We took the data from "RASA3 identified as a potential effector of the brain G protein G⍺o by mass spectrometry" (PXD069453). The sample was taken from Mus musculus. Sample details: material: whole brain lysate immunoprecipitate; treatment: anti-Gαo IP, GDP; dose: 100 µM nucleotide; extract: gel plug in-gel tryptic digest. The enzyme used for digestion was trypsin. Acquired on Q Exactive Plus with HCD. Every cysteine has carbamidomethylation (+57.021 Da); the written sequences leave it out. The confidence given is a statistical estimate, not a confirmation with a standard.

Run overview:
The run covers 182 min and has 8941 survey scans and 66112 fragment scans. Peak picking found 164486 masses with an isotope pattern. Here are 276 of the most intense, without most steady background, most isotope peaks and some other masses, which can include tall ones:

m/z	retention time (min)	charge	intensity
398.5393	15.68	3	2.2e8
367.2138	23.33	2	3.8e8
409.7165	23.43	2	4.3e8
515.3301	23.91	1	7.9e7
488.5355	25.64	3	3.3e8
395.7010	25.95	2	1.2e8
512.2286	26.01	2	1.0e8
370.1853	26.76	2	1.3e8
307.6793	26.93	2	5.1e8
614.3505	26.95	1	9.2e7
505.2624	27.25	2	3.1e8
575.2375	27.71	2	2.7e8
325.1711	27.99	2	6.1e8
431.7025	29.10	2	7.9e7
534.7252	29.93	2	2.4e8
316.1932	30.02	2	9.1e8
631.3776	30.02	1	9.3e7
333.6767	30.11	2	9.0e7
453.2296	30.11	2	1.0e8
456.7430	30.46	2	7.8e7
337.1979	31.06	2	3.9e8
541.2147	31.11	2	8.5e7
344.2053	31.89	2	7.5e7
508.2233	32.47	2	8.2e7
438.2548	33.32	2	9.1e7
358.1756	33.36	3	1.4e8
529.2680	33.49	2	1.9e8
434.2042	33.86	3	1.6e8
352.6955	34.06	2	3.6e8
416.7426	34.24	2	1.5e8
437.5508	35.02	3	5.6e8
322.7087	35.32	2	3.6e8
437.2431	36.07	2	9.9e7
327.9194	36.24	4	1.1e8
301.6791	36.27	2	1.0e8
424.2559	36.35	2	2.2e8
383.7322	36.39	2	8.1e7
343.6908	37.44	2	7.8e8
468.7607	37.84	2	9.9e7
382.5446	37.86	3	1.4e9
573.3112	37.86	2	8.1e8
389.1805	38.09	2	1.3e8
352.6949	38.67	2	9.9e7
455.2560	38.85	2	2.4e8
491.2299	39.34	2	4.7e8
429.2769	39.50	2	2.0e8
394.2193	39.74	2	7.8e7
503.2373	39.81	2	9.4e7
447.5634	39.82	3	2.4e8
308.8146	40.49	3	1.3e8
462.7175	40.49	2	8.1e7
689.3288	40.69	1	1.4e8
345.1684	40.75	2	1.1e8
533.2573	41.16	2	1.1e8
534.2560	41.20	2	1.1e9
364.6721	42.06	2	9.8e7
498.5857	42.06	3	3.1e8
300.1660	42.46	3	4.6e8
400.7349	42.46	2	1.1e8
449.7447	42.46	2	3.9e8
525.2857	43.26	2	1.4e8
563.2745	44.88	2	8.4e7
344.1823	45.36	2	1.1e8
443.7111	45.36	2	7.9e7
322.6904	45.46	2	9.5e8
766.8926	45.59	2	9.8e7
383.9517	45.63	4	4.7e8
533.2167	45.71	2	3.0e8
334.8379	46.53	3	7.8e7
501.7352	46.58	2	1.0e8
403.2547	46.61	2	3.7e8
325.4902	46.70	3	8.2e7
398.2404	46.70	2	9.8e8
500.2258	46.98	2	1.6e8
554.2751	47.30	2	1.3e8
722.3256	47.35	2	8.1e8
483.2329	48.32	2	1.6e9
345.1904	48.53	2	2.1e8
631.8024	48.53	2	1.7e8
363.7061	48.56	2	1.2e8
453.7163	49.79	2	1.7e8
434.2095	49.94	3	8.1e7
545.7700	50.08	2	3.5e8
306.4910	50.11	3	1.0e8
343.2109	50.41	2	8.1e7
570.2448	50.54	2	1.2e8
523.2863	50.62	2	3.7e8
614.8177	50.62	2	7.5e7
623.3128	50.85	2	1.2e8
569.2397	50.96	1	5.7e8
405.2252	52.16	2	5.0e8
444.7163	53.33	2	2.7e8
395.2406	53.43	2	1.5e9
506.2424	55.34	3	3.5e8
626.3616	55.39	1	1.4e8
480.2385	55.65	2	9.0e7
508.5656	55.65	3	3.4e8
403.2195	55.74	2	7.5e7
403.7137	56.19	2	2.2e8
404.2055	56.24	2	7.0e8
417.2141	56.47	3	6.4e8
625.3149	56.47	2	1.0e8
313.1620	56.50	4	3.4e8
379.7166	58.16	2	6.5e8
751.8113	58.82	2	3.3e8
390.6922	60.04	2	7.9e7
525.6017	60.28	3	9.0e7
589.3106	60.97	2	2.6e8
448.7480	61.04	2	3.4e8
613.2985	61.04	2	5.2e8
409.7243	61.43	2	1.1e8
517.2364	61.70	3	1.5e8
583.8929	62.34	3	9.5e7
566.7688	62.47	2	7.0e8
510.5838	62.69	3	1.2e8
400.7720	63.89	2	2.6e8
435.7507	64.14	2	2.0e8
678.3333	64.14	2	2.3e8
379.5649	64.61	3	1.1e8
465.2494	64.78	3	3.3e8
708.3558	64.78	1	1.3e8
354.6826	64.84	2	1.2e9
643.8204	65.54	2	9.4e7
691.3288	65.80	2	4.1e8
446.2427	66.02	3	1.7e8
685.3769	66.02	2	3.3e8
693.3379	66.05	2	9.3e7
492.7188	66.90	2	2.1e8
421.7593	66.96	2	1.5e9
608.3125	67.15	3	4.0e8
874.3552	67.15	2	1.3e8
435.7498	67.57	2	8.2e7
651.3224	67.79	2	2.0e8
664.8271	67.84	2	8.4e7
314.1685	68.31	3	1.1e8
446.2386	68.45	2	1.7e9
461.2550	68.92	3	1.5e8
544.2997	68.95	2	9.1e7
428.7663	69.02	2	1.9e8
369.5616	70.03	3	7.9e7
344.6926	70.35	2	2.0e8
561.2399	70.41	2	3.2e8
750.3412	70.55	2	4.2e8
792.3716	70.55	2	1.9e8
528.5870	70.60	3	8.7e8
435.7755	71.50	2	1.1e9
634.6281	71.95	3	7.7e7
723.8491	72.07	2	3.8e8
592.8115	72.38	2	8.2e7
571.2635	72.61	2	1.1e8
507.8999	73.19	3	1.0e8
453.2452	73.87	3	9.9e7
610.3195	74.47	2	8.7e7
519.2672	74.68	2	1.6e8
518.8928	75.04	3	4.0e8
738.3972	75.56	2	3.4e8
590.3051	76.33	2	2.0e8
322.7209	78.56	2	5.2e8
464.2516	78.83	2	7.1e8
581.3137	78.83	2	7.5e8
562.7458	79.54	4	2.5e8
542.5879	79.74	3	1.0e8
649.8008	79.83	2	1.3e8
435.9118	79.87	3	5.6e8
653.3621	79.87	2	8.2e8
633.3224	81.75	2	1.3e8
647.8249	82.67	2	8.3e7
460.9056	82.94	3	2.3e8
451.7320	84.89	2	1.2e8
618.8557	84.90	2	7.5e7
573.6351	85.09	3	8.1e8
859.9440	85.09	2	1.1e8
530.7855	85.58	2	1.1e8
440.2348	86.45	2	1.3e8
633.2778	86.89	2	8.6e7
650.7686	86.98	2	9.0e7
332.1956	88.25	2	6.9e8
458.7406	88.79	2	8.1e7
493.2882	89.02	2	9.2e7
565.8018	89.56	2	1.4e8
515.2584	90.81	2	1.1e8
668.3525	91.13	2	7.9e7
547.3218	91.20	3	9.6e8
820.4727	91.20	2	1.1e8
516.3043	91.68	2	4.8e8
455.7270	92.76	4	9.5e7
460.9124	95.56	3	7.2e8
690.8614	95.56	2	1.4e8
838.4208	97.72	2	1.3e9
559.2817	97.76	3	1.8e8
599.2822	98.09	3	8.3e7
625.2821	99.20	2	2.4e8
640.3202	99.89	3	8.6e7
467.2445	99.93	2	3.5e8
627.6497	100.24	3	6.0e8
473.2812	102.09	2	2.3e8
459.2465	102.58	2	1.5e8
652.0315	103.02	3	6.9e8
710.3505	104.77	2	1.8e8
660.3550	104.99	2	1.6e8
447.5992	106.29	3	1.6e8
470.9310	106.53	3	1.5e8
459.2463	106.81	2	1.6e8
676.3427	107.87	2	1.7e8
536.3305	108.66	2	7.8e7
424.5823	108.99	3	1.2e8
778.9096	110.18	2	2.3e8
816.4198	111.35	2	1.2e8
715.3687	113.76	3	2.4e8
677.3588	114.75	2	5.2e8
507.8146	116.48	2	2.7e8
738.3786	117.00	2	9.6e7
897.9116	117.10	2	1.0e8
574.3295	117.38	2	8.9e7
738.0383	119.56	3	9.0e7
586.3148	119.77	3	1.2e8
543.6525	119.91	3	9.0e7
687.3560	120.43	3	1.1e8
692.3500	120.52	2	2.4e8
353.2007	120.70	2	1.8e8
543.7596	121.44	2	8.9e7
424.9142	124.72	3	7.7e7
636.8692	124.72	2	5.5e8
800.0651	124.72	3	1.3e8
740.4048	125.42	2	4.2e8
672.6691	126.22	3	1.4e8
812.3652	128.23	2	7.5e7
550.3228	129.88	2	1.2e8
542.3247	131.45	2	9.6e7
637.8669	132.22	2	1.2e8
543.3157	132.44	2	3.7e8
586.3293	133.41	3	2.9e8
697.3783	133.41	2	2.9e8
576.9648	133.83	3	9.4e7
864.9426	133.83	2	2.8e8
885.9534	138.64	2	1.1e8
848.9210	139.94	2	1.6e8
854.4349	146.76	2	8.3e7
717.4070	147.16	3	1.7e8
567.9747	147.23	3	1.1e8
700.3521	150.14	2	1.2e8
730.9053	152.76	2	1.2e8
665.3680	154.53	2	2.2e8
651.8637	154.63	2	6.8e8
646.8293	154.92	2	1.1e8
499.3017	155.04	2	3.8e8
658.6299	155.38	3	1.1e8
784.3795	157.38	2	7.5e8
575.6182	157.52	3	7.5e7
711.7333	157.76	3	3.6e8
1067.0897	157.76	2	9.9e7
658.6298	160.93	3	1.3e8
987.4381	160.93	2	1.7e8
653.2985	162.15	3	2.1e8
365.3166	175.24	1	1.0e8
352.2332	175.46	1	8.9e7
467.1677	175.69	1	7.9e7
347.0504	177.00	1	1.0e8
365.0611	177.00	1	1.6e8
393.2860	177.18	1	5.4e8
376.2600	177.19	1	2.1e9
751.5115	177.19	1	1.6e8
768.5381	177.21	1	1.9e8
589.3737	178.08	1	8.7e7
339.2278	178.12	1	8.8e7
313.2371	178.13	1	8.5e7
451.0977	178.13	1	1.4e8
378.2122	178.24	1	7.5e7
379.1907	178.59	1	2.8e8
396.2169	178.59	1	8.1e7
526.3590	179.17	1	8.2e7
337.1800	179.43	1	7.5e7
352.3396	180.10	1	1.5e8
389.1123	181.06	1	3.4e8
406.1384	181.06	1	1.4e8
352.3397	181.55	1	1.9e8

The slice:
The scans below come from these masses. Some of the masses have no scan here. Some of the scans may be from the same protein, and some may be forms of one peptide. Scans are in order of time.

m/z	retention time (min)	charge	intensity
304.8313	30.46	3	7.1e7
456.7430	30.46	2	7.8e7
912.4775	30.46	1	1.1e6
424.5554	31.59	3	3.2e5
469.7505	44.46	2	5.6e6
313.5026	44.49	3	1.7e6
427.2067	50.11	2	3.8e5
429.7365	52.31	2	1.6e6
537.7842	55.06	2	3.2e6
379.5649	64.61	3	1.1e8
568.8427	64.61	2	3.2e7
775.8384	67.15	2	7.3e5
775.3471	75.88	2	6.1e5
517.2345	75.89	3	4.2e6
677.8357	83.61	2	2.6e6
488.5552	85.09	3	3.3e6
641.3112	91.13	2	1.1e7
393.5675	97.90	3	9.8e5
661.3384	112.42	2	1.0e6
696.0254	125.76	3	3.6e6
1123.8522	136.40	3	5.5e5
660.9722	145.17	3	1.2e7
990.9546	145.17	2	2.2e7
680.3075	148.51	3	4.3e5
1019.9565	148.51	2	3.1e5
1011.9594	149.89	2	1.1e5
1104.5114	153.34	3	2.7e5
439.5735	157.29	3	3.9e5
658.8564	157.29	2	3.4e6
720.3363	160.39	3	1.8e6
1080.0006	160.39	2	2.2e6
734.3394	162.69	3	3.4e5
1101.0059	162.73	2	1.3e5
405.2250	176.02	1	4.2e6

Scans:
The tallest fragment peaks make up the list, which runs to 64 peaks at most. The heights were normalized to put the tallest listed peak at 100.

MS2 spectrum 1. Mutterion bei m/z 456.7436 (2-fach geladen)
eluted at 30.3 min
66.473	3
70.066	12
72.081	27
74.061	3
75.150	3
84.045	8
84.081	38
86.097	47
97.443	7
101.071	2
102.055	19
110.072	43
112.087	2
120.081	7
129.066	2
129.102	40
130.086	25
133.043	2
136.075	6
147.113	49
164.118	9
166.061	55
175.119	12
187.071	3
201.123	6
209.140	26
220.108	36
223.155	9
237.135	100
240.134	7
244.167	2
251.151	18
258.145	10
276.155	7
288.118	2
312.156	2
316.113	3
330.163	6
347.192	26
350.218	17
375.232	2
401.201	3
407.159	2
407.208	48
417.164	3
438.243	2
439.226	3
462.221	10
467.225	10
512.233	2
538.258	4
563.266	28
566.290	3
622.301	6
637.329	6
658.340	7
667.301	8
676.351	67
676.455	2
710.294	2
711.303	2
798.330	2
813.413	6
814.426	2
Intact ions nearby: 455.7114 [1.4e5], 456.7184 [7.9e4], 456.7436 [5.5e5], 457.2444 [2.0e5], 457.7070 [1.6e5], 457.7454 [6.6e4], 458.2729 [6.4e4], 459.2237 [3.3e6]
Annotated peaks:
mz,ion
72.081,immonium V
74.061,immonium T
84.045,immonium E-H2O
84.081,immonium K-NH3
86.097,immonium L/I
102.055,immonium E
110.072,immonium H
129.102,y1-H2O
130.086,y1-NH3
147.113,y1
187.071,int DA
209.140,a2
223.155,int HL-CO
237.135,b2
251.151,int HL
258.145,y2-H2O
276.155,y2
288.118,int TDA
316.113,int DAE
330.163,y3-NH3
347.192,y3
350.218,b3
401.201,int LTDA
407.208,y7^2
417.164,int TDAE
462.221,y4
467.225,int HLTD
563.266,y5
566.290,b5
637.329,b6
658.340,y6-H2O
676.351,y6
813.413,y7
Candidate peptides:
* VHLTDAEK: 0.99

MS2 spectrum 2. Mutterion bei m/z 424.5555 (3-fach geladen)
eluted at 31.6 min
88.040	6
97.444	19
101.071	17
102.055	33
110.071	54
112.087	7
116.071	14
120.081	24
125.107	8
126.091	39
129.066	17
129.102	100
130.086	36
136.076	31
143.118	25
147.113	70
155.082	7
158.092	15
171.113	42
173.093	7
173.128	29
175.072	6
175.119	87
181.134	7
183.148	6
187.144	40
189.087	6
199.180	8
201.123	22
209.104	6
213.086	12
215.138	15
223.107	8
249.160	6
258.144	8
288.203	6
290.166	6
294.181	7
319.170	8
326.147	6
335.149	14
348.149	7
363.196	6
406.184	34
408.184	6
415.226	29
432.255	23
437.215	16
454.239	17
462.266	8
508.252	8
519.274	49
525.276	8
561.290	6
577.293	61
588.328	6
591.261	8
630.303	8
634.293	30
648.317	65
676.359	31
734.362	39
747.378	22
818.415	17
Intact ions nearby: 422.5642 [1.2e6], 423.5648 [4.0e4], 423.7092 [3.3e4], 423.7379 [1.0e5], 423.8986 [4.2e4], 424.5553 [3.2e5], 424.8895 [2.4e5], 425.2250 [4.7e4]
Annotated peaks:
mz,ion
102.055,immonium E
110.071,immonium H
112.087,immonium R-NH3
158.092,y1-NH3
175.119,y1
326.147,int STH
335.149,y2
406.184,y3
437.215,b4-NH3
454.239,b4
508.252,b5-NH3
519.274,y4
525.276,b5
630.303,y5-H2O
648.317,y5
747.378,y6
818.415,y7
Candidate peptides:
* KSTHAVELACR: 0.99

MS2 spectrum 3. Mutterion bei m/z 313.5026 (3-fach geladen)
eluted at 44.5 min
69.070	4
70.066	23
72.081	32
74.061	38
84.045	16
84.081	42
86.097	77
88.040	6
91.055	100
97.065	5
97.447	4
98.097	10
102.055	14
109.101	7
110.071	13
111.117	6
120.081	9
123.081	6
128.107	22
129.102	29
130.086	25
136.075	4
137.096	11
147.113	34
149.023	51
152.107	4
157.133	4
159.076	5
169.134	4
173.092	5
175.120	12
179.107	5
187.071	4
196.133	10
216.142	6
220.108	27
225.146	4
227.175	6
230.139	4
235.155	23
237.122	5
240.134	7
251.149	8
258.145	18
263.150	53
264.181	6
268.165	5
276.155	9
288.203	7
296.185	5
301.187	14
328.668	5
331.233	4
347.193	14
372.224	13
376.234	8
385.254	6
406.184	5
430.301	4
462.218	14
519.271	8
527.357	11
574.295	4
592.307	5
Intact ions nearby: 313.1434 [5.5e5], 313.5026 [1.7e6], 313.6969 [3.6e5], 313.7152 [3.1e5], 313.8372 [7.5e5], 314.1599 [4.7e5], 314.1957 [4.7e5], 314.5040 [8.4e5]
Compared with scan 1, this peptide measures about 26.01 Da heavier. Recurring here: that scan's y1, y2, y3 and y4. Shifted by that mass: scan 1's b2 to 263.150, b3 to 376.234, b5 to 592.307.
Annotated peaks:
mz,ion
72.081,immonium V
74.061,y1^2
84.045,immonium E-H2O
84.081,immonium K-NH3
86.097,immonium L/I
88.040,immonium D
98.097,a1
102.055,immonium E
110.071,immonium H
129.102,y1-H2O
130.086,y1-NH3
147.113,y1
159.076,int DA-CO
187.071,int DA
230.139,b4-H2O^2
235.155,a2
251.149,int HL
258.145,y2-H2O
263.150,b2
276.155,y2
347.193,y3
376.234,b3
462.218,y4
574.295,b5-H2O
592.307,b5
Candidate peptides:
* [Delta:H(2)C(2)]-VHLTDAEK: 0.85
* something unlisted: 0.15

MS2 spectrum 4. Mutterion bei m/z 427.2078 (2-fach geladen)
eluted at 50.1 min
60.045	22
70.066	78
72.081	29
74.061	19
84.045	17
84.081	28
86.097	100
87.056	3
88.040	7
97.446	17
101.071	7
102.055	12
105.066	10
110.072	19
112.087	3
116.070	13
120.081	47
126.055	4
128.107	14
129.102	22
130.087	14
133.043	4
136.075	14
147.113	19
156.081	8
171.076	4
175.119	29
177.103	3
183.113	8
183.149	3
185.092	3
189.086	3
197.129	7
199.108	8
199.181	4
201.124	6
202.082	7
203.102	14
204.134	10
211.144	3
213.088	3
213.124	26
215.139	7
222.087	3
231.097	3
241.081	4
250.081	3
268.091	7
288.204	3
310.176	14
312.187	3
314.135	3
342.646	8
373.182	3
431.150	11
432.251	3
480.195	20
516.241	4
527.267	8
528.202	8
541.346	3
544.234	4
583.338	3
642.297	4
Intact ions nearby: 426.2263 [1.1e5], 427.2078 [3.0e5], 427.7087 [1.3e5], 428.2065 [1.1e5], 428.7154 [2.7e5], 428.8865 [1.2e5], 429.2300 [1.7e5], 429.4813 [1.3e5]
Annotated peaks:
mz,ion
60.045,a1
70.066,immonium P
86.097,immonium L/I
87.056,immonium N
88.040,immonium D
116.070,y1
202.082,b2
213.124,y2
310.176,y3
431.150,b4
516.241,a5
544.234,b5
Candidate peptides:
* SNNDIPPP: 0.95

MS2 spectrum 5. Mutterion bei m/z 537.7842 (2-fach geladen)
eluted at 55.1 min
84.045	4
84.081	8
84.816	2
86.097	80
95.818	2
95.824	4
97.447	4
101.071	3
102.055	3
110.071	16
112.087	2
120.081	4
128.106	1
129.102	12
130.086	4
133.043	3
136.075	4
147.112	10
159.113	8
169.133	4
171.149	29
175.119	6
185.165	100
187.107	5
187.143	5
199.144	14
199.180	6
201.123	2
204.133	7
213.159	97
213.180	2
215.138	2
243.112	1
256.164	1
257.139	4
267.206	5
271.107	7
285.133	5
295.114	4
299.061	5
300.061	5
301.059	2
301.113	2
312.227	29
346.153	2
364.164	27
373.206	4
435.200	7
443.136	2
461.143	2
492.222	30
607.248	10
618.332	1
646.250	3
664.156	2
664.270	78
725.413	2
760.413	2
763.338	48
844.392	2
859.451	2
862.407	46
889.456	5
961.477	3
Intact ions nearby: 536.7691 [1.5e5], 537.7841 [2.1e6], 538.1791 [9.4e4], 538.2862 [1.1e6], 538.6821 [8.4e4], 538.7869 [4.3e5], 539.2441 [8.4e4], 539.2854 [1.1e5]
Annotated peaks:
mz,ion
84.081,immonium K-NH3
86.097,immonium L/I
129.102,y1-H2O
130.086,y1-NH3
133.043,immonium C(cam)
147.112,y1
171.149,int VV-CO
185.165,a2
187.107,y2-NH3
199.144,int VV
204.133,y2
213.159,b2
256.164,int VVG
301.113,int GDGA
312.227,b3
346.153,y3-H2O
364.164,y3
435.200,y4
492.222,y5
607.248,y6
664.270,y7
763.338,y8
844.392,y9-H2O
862.407,y9
961.477,y10
Candidate peptides:
* LVVVGDGACGK: 0.99

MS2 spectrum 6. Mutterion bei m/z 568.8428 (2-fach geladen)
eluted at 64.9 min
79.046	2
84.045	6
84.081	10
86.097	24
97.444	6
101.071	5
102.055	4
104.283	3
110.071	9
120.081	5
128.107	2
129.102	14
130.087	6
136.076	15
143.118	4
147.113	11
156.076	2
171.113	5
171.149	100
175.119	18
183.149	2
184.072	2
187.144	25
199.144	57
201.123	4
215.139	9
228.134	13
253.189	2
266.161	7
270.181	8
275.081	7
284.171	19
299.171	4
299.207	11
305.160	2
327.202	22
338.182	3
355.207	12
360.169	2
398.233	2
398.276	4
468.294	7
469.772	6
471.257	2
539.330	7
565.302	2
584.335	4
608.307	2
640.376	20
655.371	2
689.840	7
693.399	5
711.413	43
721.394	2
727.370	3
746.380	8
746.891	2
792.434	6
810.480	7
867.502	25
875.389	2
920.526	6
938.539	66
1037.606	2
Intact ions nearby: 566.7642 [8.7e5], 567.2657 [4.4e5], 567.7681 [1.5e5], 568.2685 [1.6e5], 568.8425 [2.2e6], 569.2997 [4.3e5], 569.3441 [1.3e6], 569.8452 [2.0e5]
Annotated peaks:
mz,ion
84.081,immonium K-NH3
86.097,immonium L/I
110.071,immonium H
129.102,y1-H2O
130.087,y1-NH3
143.118,int VA-CO
147.113,y1
171.113,int VA
171.149,a2
199.144,b2
228.134,int VAG
266.161,y2-H2O
270.181,b3
284.171,y2
299.171,int AGVA
299.207,a4
327.202,b4
338.182,y3-NH3
355.207,y3
468.294,y4
469.772,y10^2
539.330,y5
640.376,y6
693.399,y7-H2O
711.413,y7
810.480,y8
867.502,y9
920.526,y10-H2O
938.539,y10
1037.606,y11
Candidate peptides:
* VVAGVATALAHK: 0.99

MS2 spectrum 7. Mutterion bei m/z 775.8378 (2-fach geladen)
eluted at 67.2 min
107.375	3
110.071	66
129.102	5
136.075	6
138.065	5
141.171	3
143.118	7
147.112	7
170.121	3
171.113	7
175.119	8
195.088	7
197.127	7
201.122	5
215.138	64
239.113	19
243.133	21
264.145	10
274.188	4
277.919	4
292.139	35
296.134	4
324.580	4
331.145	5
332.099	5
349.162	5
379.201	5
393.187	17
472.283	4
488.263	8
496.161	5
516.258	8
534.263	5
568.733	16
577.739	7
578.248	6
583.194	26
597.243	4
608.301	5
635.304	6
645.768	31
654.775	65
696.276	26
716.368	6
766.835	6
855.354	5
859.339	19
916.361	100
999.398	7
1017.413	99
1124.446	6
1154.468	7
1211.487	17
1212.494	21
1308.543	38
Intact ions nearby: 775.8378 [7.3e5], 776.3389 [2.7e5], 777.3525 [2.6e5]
Annotated peaks: no ion series assigned
Candidate peptides: no confident match

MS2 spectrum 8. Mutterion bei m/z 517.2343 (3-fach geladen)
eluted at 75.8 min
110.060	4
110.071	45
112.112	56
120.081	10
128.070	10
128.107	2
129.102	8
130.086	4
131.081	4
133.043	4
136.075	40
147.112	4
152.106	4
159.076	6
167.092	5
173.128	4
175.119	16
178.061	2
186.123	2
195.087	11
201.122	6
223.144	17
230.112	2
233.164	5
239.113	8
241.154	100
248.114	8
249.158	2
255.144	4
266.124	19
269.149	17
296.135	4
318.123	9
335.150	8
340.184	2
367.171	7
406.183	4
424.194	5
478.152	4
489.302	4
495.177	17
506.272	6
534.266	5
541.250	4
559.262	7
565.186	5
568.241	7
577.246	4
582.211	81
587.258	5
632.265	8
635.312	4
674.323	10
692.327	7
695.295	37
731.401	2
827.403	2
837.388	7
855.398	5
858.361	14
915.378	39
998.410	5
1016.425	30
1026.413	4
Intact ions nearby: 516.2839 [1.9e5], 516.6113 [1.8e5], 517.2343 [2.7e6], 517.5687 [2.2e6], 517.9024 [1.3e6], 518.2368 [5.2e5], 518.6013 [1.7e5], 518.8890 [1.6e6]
Annotated peaks:
mz,ion
110.071,immonium H
131.081,int TG-CO
133.043,immonium C(cam)
136.075,immonium Y
159.076,int TG
167.092,int GH-CO
173.128,int LS-CO
175.119,y1
195.087,int GH
201.122,int LS
239.113,int HT
296.135,int GHT
318.123,y2-NH3
335.150,y2
340.184,b3
478.152,y3-NH3
495.177,y3
506.272,a5
534.266,b5
565.186,y4-NH3
568.241,y9-H2O^2
577.246,y9^2
582.211,y4
635.312,b6
674.323,b7-H2O
692.327,b7
695.295,y5
827.403,a8
837.388,b8-H2O
855.398,b8
858.361,y6
915.378,y7
998.410,y8-H2O
1016.425,y8
Candidate peptides:
* ELPGHTGYLSCCR: 0.99

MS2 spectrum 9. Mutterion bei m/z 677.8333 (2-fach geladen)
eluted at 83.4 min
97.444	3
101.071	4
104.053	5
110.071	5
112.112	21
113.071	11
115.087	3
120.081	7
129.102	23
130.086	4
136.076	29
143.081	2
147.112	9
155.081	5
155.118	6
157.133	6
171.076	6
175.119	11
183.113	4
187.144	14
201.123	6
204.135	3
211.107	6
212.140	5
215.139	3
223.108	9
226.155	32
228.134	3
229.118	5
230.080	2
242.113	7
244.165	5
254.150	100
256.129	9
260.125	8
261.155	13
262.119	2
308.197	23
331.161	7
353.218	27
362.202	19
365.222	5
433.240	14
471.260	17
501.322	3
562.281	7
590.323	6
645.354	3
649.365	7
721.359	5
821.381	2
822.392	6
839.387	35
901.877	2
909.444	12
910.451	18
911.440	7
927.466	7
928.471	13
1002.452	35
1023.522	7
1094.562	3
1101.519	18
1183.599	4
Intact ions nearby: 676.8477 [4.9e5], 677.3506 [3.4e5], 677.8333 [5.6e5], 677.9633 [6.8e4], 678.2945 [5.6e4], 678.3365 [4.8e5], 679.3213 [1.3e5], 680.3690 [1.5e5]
Annotated peaks:
mz,ion
112.112,a1
129.102,y1-H2O
130.086,y1-NH3
136.076,immonium Y
147.112,y1
204.135,y2
226.155,a2
254.150,b2
261.155,y3
353.218,b3
362.202,y4
433.240,y5
562.281,y6
821.381,y8-H2O
839.387,y8
1002.452,y9
1101.519,y10
Candidate peptides:
* [Delta:H(2)C(2)]-INVYYNEATGGK: 0.85
* something unlisted: 0.15

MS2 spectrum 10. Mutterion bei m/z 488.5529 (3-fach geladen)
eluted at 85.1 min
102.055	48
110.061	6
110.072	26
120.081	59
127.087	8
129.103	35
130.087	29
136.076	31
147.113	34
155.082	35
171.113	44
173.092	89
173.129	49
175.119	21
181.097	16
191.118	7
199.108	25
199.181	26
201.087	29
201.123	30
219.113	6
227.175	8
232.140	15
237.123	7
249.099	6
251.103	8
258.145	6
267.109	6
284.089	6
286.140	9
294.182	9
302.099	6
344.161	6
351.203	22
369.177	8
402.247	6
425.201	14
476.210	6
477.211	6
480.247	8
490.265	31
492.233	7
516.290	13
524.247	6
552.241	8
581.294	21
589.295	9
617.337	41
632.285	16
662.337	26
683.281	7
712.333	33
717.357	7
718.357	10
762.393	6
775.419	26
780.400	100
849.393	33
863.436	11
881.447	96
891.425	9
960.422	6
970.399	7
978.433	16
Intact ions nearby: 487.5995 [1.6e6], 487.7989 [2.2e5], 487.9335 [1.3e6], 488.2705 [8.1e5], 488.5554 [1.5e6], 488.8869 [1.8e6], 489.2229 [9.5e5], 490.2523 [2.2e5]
Annotated peaks:
mz,ion
102.055,immonium E
110.072,immonium H
120.081,immonium F
129.103,y1-H2O
130.087,y1-NH3
147.113,y1
173.092,a2
201.087,b2
284.089,int EGD-H2O
286.140,int GDI
294.182,y2
302.099,int EGD
351.203,y3
425.201,y7^2
480.247,y4
581.294,y5
632.285,y11^2
712.333,y6
849.393,y7
960.422,y8-H2O
978.433,y8
Candidate peptides:
* AEGDIEHMTEGFK: 0.99

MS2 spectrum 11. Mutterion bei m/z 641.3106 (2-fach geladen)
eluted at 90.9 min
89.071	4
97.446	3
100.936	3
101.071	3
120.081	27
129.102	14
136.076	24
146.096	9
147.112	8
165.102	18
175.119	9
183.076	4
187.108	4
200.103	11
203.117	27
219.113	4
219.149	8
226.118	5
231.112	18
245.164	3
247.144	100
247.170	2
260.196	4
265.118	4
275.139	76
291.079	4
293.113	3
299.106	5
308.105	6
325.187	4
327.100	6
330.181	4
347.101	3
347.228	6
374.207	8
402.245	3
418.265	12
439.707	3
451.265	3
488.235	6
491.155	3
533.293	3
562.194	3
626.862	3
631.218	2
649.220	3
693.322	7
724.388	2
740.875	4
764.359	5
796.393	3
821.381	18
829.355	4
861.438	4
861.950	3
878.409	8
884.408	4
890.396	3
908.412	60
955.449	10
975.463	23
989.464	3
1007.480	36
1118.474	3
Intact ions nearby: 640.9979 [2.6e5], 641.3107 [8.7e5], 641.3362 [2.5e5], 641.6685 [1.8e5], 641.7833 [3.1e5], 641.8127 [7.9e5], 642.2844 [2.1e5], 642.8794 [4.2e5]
Annotated peaks:
mz,ion
120.081,immonium F
129.102,y1-H2O
147.112,y1
187.108,int VS
247.144,a2
260.196,y2
275.139,b2
347.101,int ACD
347.228,y3
374.207,b3
418.265,y4
533.293,y5
693.322,y6
764.359,y7
821.381,y8
890.396,y9-H2O
908.412,y9
989.464,y10-H2O
1007.480,y10
Candidate peptides:
* [Delta:H(2)C(2)]-TFVSGACDASIK: 0.65
* something unlisted: 0.35

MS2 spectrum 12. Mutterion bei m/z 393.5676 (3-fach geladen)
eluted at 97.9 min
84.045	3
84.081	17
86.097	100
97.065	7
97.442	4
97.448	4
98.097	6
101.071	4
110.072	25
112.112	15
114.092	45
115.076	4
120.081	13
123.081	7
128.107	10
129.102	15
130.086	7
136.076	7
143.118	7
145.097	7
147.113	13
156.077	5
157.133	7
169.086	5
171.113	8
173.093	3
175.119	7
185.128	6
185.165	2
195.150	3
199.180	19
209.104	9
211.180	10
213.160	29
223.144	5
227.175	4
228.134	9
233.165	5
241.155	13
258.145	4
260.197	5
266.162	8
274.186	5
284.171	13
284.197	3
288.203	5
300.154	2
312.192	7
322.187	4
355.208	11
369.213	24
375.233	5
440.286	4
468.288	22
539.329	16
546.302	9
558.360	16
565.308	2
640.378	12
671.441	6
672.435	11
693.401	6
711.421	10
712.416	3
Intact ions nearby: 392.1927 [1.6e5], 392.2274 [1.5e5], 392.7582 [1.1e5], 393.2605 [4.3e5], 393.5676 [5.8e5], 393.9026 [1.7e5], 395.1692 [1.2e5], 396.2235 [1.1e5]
Against scan 6, this peptide measures about 42.01 Da heavier. Shared peaks include scan 6's y1, y2, y3 and y7. Shifted by that mass: that scan's b2 to 241.155, b3 to 312.192, b4 to 369.213.
Annotated peaks:
mz,ion
84.081,immonium K-NH3
86.097,immonium L/I
110.072,immonium H
114.092,a1
129.102,y1-H2O
130.086,y1-NH3
143.118,int VA-CO
145.097,int AT-CO
147.113,y1
157.133,int AL-CO
171.113,int VA
173.093,int AT
185.128,int AL
209.104,int AH
213.160,a2
223.144,b2-H2O
228.134,int VAG
241.155,b2
266.162,y2-H2O
284.171,y2
284.197,a3
312.192,b3
322.187,int LAH
355.208,y3
369.213,b4
440.286,a5
468.288,b5
539.329,b6
640.378,b7
693.401,b8-H2O
711.421,y7
Candidate peptides:
* [Acetyl]-VVAGVATALAHK: 0.90

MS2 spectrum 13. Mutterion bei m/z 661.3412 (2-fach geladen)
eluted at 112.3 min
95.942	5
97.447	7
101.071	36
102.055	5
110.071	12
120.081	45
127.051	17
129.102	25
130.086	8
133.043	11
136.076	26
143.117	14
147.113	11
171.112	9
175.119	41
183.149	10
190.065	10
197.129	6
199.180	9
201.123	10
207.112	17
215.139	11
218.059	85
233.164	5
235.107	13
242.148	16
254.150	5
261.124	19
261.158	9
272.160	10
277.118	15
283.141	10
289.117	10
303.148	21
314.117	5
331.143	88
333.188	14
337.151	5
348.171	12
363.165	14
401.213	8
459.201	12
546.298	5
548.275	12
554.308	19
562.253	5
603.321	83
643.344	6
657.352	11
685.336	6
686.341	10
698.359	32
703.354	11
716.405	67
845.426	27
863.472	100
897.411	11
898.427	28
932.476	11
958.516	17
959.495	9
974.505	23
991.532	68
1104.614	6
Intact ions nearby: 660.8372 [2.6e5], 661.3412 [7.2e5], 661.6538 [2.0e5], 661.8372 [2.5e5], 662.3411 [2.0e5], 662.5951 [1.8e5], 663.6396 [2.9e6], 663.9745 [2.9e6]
Annotated peaks:
mz,ion
101.071,immonium Q
120.081,immonium F
133.043,a1
143.117,int GL-CO
171.112,int GL
175.119,y1
190.065,a2
218.059,b2
233.164,int FL-CO
242.148,int LQ
261.158,int FL
303.148,a3
331.143,b3
333.188,y3
459.201,b4
546.298,y5
603.321,y6
716.405,y7
863.472,y8
974.505,y9-NH3
991.532,y9
1104.614,y10
Candidate peptides:
* CGLQFLGNVASR: 0.90

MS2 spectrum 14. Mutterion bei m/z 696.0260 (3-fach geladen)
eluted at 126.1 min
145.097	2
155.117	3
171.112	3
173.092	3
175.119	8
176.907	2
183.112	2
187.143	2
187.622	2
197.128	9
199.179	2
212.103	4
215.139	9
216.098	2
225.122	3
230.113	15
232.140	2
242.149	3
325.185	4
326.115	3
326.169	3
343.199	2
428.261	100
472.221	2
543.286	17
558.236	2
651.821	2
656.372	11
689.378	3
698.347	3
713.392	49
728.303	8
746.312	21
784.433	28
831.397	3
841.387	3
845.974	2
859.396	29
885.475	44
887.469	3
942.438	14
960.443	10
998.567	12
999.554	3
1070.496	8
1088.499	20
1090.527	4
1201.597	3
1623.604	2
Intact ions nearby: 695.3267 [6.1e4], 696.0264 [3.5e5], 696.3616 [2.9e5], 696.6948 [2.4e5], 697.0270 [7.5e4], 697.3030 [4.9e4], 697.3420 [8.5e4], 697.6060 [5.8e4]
Annotated peaks:
mz,ion
145.097,int TA-CO
155.117,b1
171.112,int GL
173.092,int TA
175.119,y1
187.143,int TL-CO
197.128,int PV
212.103,int TQ-H2O
215.139,int TL
230.113,int TQ
232.140,y2
242.149,int QI
325.185,int LTQ-H2O
326.169,int LDP
343.199,int LTQ
428.261,y4
543.286,y5
558.236,b5
651.821,b12^2
656.372,y6
713.392,y7
728.303,b7-H2O
746.312,b7
784.433,y8
831.397,a8
841.387,b8-H2O
859.396,b8
885.475,y9
942.438,b9-H2O
960.443,b9
998.567,y10
1070.496,b10-H2O
1088.499,b10
1201.597,b11
Candidate peptides:
* [Delta:H(2)C(2)]-KACGDSTLTQITAGLDPVGR: 0.80
* something unlisted: 0.20

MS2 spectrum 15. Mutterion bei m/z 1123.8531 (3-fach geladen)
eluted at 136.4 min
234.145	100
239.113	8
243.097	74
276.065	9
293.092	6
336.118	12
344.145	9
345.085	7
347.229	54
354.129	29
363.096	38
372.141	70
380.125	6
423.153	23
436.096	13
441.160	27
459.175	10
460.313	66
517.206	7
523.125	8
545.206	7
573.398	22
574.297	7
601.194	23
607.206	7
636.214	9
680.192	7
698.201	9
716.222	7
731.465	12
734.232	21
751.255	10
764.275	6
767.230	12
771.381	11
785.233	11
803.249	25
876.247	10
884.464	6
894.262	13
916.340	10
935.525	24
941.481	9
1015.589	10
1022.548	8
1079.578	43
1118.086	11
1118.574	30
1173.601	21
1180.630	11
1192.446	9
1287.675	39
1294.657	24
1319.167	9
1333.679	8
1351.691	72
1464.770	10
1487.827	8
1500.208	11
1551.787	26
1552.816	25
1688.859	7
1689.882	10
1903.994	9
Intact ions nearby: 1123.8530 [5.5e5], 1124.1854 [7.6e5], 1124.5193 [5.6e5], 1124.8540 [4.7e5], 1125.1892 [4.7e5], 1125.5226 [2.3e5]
Annotated peaks:
mz,ion
234.145,y2
239.113,int TH
243.097,b2
276.065,int CD
344.145,a3
345.085,int SCD-H2O
347.229,y3
354.129,b3-H2O
363.096,int SCD
372.141,b3
436.096,int CDC
441.160,b4-H2O
459.175,b4
460.313,y4
517.206,int DCLQ
523.125,int SCDC
573.398,y5
601.194,b5-H2O
716.222,b6-H2O
731.465,y7
734.232,b6
876.247,b7-H2O
894.262,b7
935.525,y9
1022.548,y10
1079.578,y11
1118.086,y23^2
1173.601,y24-NH3^2
1180.630,y12
1294.657,y14
1333.679,y15-H2O
1351.691,y15
1464.770,y16
1551.787,y17
1688.859,y18
Candidate peptides:
* [Acetyl]-EAESCDCLQGFQLTHSLGGGTGSGM[Oxidation]GTLLISK: 0.90

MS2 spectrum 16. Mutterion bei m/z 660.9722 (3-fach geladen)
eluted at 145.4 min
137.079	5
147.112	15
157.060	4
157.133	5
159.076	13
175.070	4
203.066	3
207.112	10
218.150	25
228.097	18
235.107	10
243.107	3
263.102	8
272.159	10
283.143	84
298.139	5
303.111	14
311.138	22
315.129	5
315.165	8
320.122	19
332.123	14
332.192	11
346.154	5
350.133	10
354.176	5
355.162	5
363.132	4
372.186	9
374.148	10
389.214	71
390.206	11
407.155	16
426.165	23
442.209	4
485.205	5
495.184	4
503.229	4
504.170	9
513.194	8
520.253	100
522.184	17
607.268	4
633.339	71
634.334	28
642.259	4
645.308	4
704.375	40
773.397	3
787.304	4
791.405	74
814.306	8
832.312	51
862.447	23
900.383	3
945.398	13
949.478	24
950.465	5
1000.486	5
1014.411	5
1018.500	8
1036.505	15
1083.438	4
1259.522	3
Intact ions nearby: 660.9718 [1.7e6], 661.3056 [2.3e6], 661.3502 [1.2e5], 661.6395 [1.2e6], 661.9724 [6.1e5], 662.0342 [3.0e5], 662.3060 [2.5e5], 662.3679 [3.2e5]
Annotated peaks:
mz,ion
147.112,y1
157.060,int SS-H2O
159.076,int SA
175.070,int SS
203.066,int DS
207.112,int SF-CO
218.150,y2
235.107,int SF
243.107,int GNA
263.102,int FD
272.159,int SAI
283.143,a2
303.111,int MGN
311.138,b2
315.165,y3-NH3
320.122,int FGD
332.123,int FDS-H2O
332.192,y3
350.133,int FDS
372.186,y4-NH3
374.148,int MGNA
389.214,y4
407.155,int DSFG
426.165,b3
485.205,a4
495.184,b4-H2O
503.229,y5-NH3
513.194,b4
520.253,y5
633.339,y6
642.259,b5-H2O
704.375,y7
773.397,y8-H2O
791.405,y8
814.306,b7-H2O
832.312,b7
862.447,y9
945.398,b8
949.478,y10
1014.411,b9-H2O
1018.500,y11-H2O
1036.505,y11
1259.522,b12-H2O
Candidate peptides:
* YFDSFGDLSSASAIMGNAK: 0.99

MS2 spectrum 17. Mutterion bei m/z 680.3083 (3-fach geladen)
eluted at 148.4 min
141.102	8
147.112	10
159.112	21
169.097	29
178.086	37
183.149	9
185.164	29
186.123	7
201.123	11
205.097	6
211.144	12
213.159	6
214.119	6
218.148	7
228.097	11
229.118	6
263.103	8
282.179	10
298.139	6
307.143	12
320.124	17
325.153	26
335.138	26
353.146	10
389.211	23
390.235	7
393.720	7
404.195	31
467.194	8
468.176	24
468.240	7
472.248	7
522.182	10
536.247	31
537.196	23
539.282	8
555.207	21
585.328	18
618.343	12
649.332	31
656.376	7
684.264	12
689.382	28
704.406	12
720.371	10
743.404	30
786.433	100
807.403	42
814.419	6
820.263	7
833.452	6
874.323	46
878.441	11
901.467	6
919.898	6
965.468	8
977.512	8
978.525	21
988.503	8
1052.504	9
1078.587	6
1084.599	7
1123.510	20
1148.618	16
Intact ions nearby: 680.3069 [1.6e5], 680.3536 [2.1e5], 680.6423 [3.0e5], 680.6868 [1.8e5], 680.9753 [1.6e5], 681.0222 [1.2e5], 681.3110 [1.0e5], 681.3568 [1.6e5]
Relative to scan 16, this peptide measures about 58.01 Da heavier. The peaks in common include scan 16's y1, y2 and y4.
Annotated peaks:
mz,ion
147.112,y1
178.086,a1
201.123,y2-NH3
205.097,int FG
218.148,y2
229.118,int DL
263.103,int FD
320.124,int FGD
325.153,a2
335.138,b2-H2O
353.146,b2
389.211,y4
468.176,b3
472.248,y5-CH4SO
536.247,y5
537.196,b4-H2O
555.207,b4
649.332,y6
684.264,b5-H2O
720.371,y7
743.404,y8-CH4SO
807.403,y8
874.323,b7
878.441,y9
901.467,y10-CH4SO
965.468,y10
988.503,y11-CH4SO
1052.504,y11
Candidate peptides:
* [Acetyl]-YFDSFGDLSSASAIM[Oxidation]GNAK: 0.90

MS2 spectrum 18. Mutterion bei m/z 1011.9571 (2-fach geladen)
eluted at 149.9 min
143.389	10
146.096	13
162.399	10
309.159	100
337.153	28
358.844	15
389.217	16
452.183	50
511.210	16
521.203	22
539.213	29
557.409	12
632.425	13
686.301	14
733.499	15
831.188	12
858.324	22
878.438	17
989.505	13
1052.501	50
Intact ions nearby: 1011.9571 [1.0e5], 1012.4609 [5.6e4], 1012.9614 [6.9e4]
Annotated peaks:
mz,ion
309.159,a2
337.153,b2
389.217,y4
452.183,b3
521.203,b4-H2O
539.213,b4
858.324,b7
878.438,y9
1052.501,y11
Candidate peptides:
* [Delta:H(2)C(2)]-YFDSFGDLSSASAIM[Oxidation]GNAK: 0.40
* something unlisted: 0.60

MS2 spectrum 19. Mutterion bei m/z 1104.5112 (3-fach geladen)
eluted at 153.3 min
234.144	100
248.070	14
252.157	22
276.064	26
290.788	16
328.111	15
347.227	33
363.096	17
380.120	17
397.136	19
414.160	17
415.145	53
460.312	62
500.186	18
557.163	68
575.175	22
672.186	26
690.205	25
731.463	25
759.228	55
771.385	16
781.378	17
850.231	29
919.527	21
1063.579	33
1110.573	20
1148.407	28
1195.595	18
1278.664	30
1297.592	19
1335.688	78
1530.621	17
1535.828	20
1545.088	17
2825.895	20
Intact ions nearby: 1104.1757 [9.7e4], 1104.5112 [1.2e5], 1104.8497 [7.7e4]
Against scan 15, this peptide measures about 58.03 Da lighter. The peaks in common include that scan's y2, y3, y4 and y7.
Annotated peaks:
mz,ion
234.144,y2
347.227,y3
363.096,int SCD
460.312,y4
731.463,y7
919.527,y9
1063.579,y11
1278.664,y14
1335.688,y15
Candidate peptides:
* EAESCDCLQGFQLTHSLGGGTGSGMGTLLISK: 0.90

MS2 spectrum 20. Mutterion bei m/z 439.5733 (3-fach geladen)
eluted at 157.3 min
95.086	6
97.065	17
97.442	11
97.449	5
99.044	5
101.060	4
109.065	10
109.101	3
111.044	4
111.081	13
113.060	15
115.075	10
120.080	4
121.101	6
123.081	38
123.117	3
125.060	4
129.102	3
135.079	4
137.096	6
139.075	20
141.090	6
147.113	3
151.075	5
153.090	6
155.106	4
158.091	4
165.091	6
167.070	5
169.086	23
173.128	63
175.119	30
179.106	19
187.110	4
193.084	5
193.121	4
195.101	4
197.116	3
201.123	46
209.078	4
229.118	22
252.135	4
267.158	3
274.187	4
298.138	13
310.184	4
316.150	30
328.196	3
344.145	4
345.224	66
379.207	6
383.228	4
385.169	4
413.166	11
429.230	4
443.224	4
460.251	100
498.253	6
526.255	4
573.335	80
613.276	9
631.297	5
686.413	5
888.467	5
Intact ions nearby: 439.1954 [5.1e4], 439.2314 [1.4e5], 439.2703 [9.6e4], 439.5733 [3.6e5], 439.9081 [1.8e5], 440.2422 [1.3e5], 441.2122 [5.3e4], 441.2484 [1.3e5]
Annotated peaks:
mz,ion
158.091,y1-NH3
173.128,a2
175.119,y1
201.123,b2
229.118,int LD
274.187,y2
298.138,b3-H2O
316.150,b3
328.196,y3-NH3
344.145,int DLD
345.224,y3
429.230,b4
443.224,y4-NH3
460.251,y4
526.255,b5-H2O
573.335,y5
613.276,b6-H2O
631.297,b6
686.413,y6
Candidate peptides:
* SLDLDSIIDAVR: 0.99

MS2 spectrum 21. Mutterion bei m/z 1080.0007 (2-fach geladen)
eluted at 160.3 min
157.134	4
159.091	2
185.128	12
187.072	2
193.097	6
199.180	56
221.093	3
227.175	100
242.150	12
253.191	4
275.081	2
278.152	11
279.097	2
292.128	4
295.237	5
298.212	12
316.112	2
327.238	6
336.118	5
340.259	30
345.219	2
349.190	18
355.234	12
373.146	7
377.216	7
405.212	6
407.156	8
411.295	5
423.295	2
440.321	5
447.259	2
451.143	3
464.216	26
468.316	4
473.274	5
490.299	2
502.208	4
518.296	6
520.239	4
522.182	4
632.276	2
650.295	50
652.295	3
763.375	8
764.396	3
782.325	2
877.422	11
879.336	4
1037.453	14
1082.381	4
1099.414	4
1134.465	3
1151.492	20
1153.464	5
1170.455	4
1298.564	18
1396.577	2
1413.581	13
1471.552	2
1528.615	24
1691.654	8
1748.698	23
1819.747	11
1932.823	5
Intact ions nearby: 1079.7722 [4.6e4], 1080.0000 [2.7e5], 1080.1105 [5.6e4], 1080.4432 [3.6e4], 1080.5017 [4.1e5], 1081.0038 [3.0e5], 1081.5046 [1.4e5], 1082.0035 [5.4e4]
Annotated peaks:
mz,ion
157.134,int LA-CO
159.091,immonium W
185.128,int LA
187.072,int DA
193.097,int GY-CO
199.180,a2
221.093,int GY
227.175,b2
242.150,int LAG
275.081,int NC
278.152,y2
279.097,int YD
292.128,int AGY
298.212,int LLA
336.118,int GYD
340.259,b3
349.190,y3
355.234,int LLAG
373.146,int WDA
405.212,int LAGY
407.156,int AGYD
411.295,b4
440.321,a5
451.143,int GYDD
464.216,y4
468.316,b5
502.208,int NCNI
650.295,y5
763.375,y6
877.422,y7
1037.453,y8
1134.465,y9-NH3
1151.492,y9
1298.564,y10
1413.581,y11
1528.615,y12
1748.698,y14
1819.747,y15
1932.823,y16
Candidate peptides:
* LLLAGYDDFNCNIWDAMK: 0.99

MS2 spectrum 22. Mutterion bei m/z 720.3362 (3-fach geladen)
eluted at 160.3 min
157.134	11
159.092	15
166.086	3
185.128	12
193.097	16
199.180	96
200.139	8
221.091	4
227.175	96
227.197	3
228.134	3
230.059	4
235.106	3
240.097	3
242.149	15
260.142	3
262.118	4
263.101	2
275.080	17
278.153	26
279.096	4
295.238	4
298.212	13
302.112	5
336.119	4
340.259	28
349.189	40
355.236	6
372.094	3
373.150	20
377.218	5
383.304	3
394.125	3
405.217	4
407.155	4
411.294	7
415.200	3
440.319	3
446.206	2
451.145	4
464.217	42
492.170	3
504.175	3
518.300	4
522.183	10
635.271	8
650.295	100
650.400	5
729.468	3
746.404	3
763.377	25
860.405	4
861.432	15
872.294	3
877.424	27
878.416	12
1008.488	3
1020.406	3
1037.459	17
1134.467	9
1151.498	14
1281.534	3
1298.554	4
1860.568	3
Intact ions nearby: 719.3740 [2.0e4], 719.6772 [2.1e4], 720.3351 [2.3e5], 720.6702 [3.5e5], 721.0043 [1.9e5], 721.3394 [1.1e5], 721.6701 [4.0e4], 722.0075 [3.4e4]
Same neutral mass as scan 21, in a different charge state and at about the same time. The peaks in common include that scan's y3, y4, y5, y6, y7, y8, y9 and y10.
Annotated peaks:
mz,ion
157.134,int LA-CO
159.092,immonium W
185.128,int LA
193.097,int GY-CO
199.180,a2
200.139,int NI-CO
221.091,int GY
227.175,b2
228.134,int NI
235.106,int DF-CO
242.149,int LAG
260.142,y2-H2O
262.118,int FN
263.101,int DF
275.080,int NC
278.153,y2
279.096,int YD
298.212,int LLA
302.112,int WD
336.119,int GYD
340.259,b3
349.189,y3
355.236,int LLAG
373.150,int WDA
383.304,a4
394.125,int YDD
407.155,int AGYD
411.294,b4
415.200,int IWD
446.206,y4-H2O
451.145,int GYDD
464.217,y4
492.170,int DDFN
650.295,y5
746.404,b7
763.377,y6
860.405,y7-NH3
861.432,b8
877.424,y7
1008.488,b9
1037.459,y8
1134.467,y9-NH3
1151.498,y9
1281.534,y10-NH3
1298.554,y10
Candidate peptides:
* LLLAGYDDFNCNIWDAMK: 0.99

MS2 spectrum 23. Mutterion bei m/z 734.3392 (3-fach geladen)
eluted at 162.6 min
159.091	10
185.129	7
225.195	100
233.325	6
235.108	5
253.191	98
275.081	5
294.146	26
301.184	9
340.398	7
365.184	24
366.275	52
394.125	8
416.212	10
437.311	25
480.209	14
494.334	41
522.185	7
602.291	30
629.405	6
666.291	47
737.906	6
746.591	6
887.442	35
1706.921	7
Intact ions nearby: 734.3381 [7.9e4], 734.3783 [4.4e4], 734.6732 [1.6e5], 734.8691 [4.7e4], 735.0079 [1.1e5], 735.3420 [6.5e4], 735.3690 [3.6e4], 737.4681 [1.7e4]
Annotated peaks:
mz,ion
159.091,immonium W
185.129,int LA
225.195,a2
253.191,b2
275.081,int NC
294.146,y2
301.184,y3-CH4SO
365.184,y3
366.275,b3
394.125,int YDD
416.212,y4-CH4SO
437.311,b4
480.209,y4
494.334,b5
602.291,y5-CH4SO
666.291,y5
887.442,b8
Candidate peptides:
* [Delta:H(2)C(2)]-LLLAGYDDFNCNIWDAM[Oxidation]K: 0.90

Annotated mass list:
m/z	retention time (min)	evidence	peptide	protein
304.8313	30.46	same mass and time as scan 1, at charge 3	VHLTDAEK	Hbb-b1 (or a close relative)
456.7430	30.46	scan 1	VHLTDAEK	Hbb-b1 (or a close relative)
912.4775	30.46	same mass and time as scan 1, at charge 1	VHLTDAEK	Hbb-b1 (or a close relative)
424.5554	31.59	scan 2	KSTHAVELACR	Atxn10
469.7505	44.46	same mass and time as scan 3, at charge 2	[Delta:H(2)C(2)]-VHLTDAEK	Hbb-b1 (or a close relative)
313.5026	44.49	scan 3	[Delta:H(2)C(2)]-VHLTDAEK	Hbb-b1 (or a close relative)
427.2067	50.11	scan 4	SNNDIPPP	Atxn10
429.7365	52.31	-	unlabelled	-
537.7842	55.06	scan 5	LVVVGDGACGK	Rhob
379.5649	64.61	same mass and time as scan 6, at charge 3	VVAGVATALAHK	Hbb-b1 (or a close relative)
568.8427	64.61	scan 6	VVAGVATALAHK	Hbb-b1 (or a close relative)
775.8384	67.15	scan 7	unlabelled	-
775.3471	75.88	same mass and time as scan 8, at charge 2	ELPGHTGYLSCCR	Gnb2 (or a close relative)
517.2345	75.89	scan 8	ELPGHTGYLSCCR	Gnb2 (or a close relative)
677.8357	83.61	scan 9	[Delta:H(2)C(2)]-INVYYNEATGGK	Tubb4b
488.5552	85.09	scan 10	AEGDIEHMTEGFK	Atxn10
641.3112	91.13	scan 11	[Delta:H(2)C(2)]-TFVSGACDASIK (uncertain)	Gnb2, if the peptide is right
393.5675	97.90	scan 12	[Acetyl]-VVAGVATALAHK	Hbb-b1 (or a close relative)
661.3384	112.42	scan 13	CGLQFLGNVASR	Atxn10
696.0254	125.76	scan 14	[Delta:H(2)C(2)]-KACGDSTLTQITAGLDPVGR (uncertain)	Gnb2, if the peptide is right
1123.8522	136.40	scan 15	[Acetyl]-EAESCDCLQGFQLTHSLGGGTGSGM[Oxidation]GTLLISK	Tubb4b (or a close relative)
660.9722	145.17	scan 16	YFDSFGDLSSASAIMGNAK	Hbb-b1 (or a close relative)
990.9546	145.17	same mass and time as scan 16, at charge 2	YFDSFGDLSSASAIMGNAK	Hbb-b1 (or a close relative)
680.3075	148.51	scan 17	[Acetyl]-YFDSFGDLSSASAIM[Oxidation]GNAK	Hbb-b1 (or a close relative)
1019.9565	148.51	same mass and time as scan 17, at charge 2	[Acetyl]-YFDSFGDLSSASAIM[Oxidation]GNAK	Hbb-b1 (or a close relative)
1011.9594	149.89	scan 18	[Delta:H(2)C(2)]-YFDSFGDLSSASAIM[Oxidation]GNAK (only a guess)	Hbb-b1 (or a close relative), if the peptide is right
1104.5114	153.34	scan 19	EAESCDCLQGFQLTHSLGGGTGSGMGTLLISK	Tubb4b (or a close relative)
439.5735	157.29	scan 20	SLDLDSIIDAVR	Krt77 (or a close relative), a contaminant
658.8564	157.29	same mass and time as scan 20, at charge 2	SLDLDSIIDAVR	Krt77 (or a close relative), a contaminant
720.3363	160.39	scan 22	LLLAGYDDFNCNIWDAMK	Gnb2
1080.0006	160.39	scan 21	LLLAGYDDFNCNIWDAMK	Gnb2
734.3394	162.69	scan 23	[Delta:H(2)C(2)]-LLLAGYDDFNCNIWDAM[Oxidation]K	Gnb2
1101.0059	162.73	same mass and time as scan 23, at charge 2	[Delta:H(2)C(2)]-LLLAGYDDFNCNIWDAM[Oxidation]K	Gnb2
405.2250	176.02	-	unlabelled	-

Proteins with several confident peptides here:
- Scans 1, 3, 6, 12, 16 and 17: 3 peptides of Hemoglobin subunit beta-1 (Hbb-b1, P02088). These scans cover residues 2-9, 42-60 and 134-145 of its 147 residues. 2 of the peptides could also come from a close relative. Scan 18 may belong here too.
- Scans 2, 4, 10 and 13: 4 peptides of Ataxin-10 (Atxn10, P28658). These scans cover residues 56-66, 134-145, 359-371 and 468-475 of its 475 residues.
- Scans 8, 21, 22 and 23: 2 peptides of Guanine nucleotide-binding protein G(I)/G(S)/G(T) subunit beta-2 (Gnb2, P62880). These scans cover residues 138-150 and 284-301 of its 340 residues. 1 of the peptides could also come from a close relative. Scans 11 and 14 may belong here too.
- Scans 9, 15 and 19: 2 peptides of Tubulin beta-4B chain (Tubb4b, P68372). These scans cover residues 47-58 and 123-154 of its 445 residues. 1 of the peptides could also come from a close relative.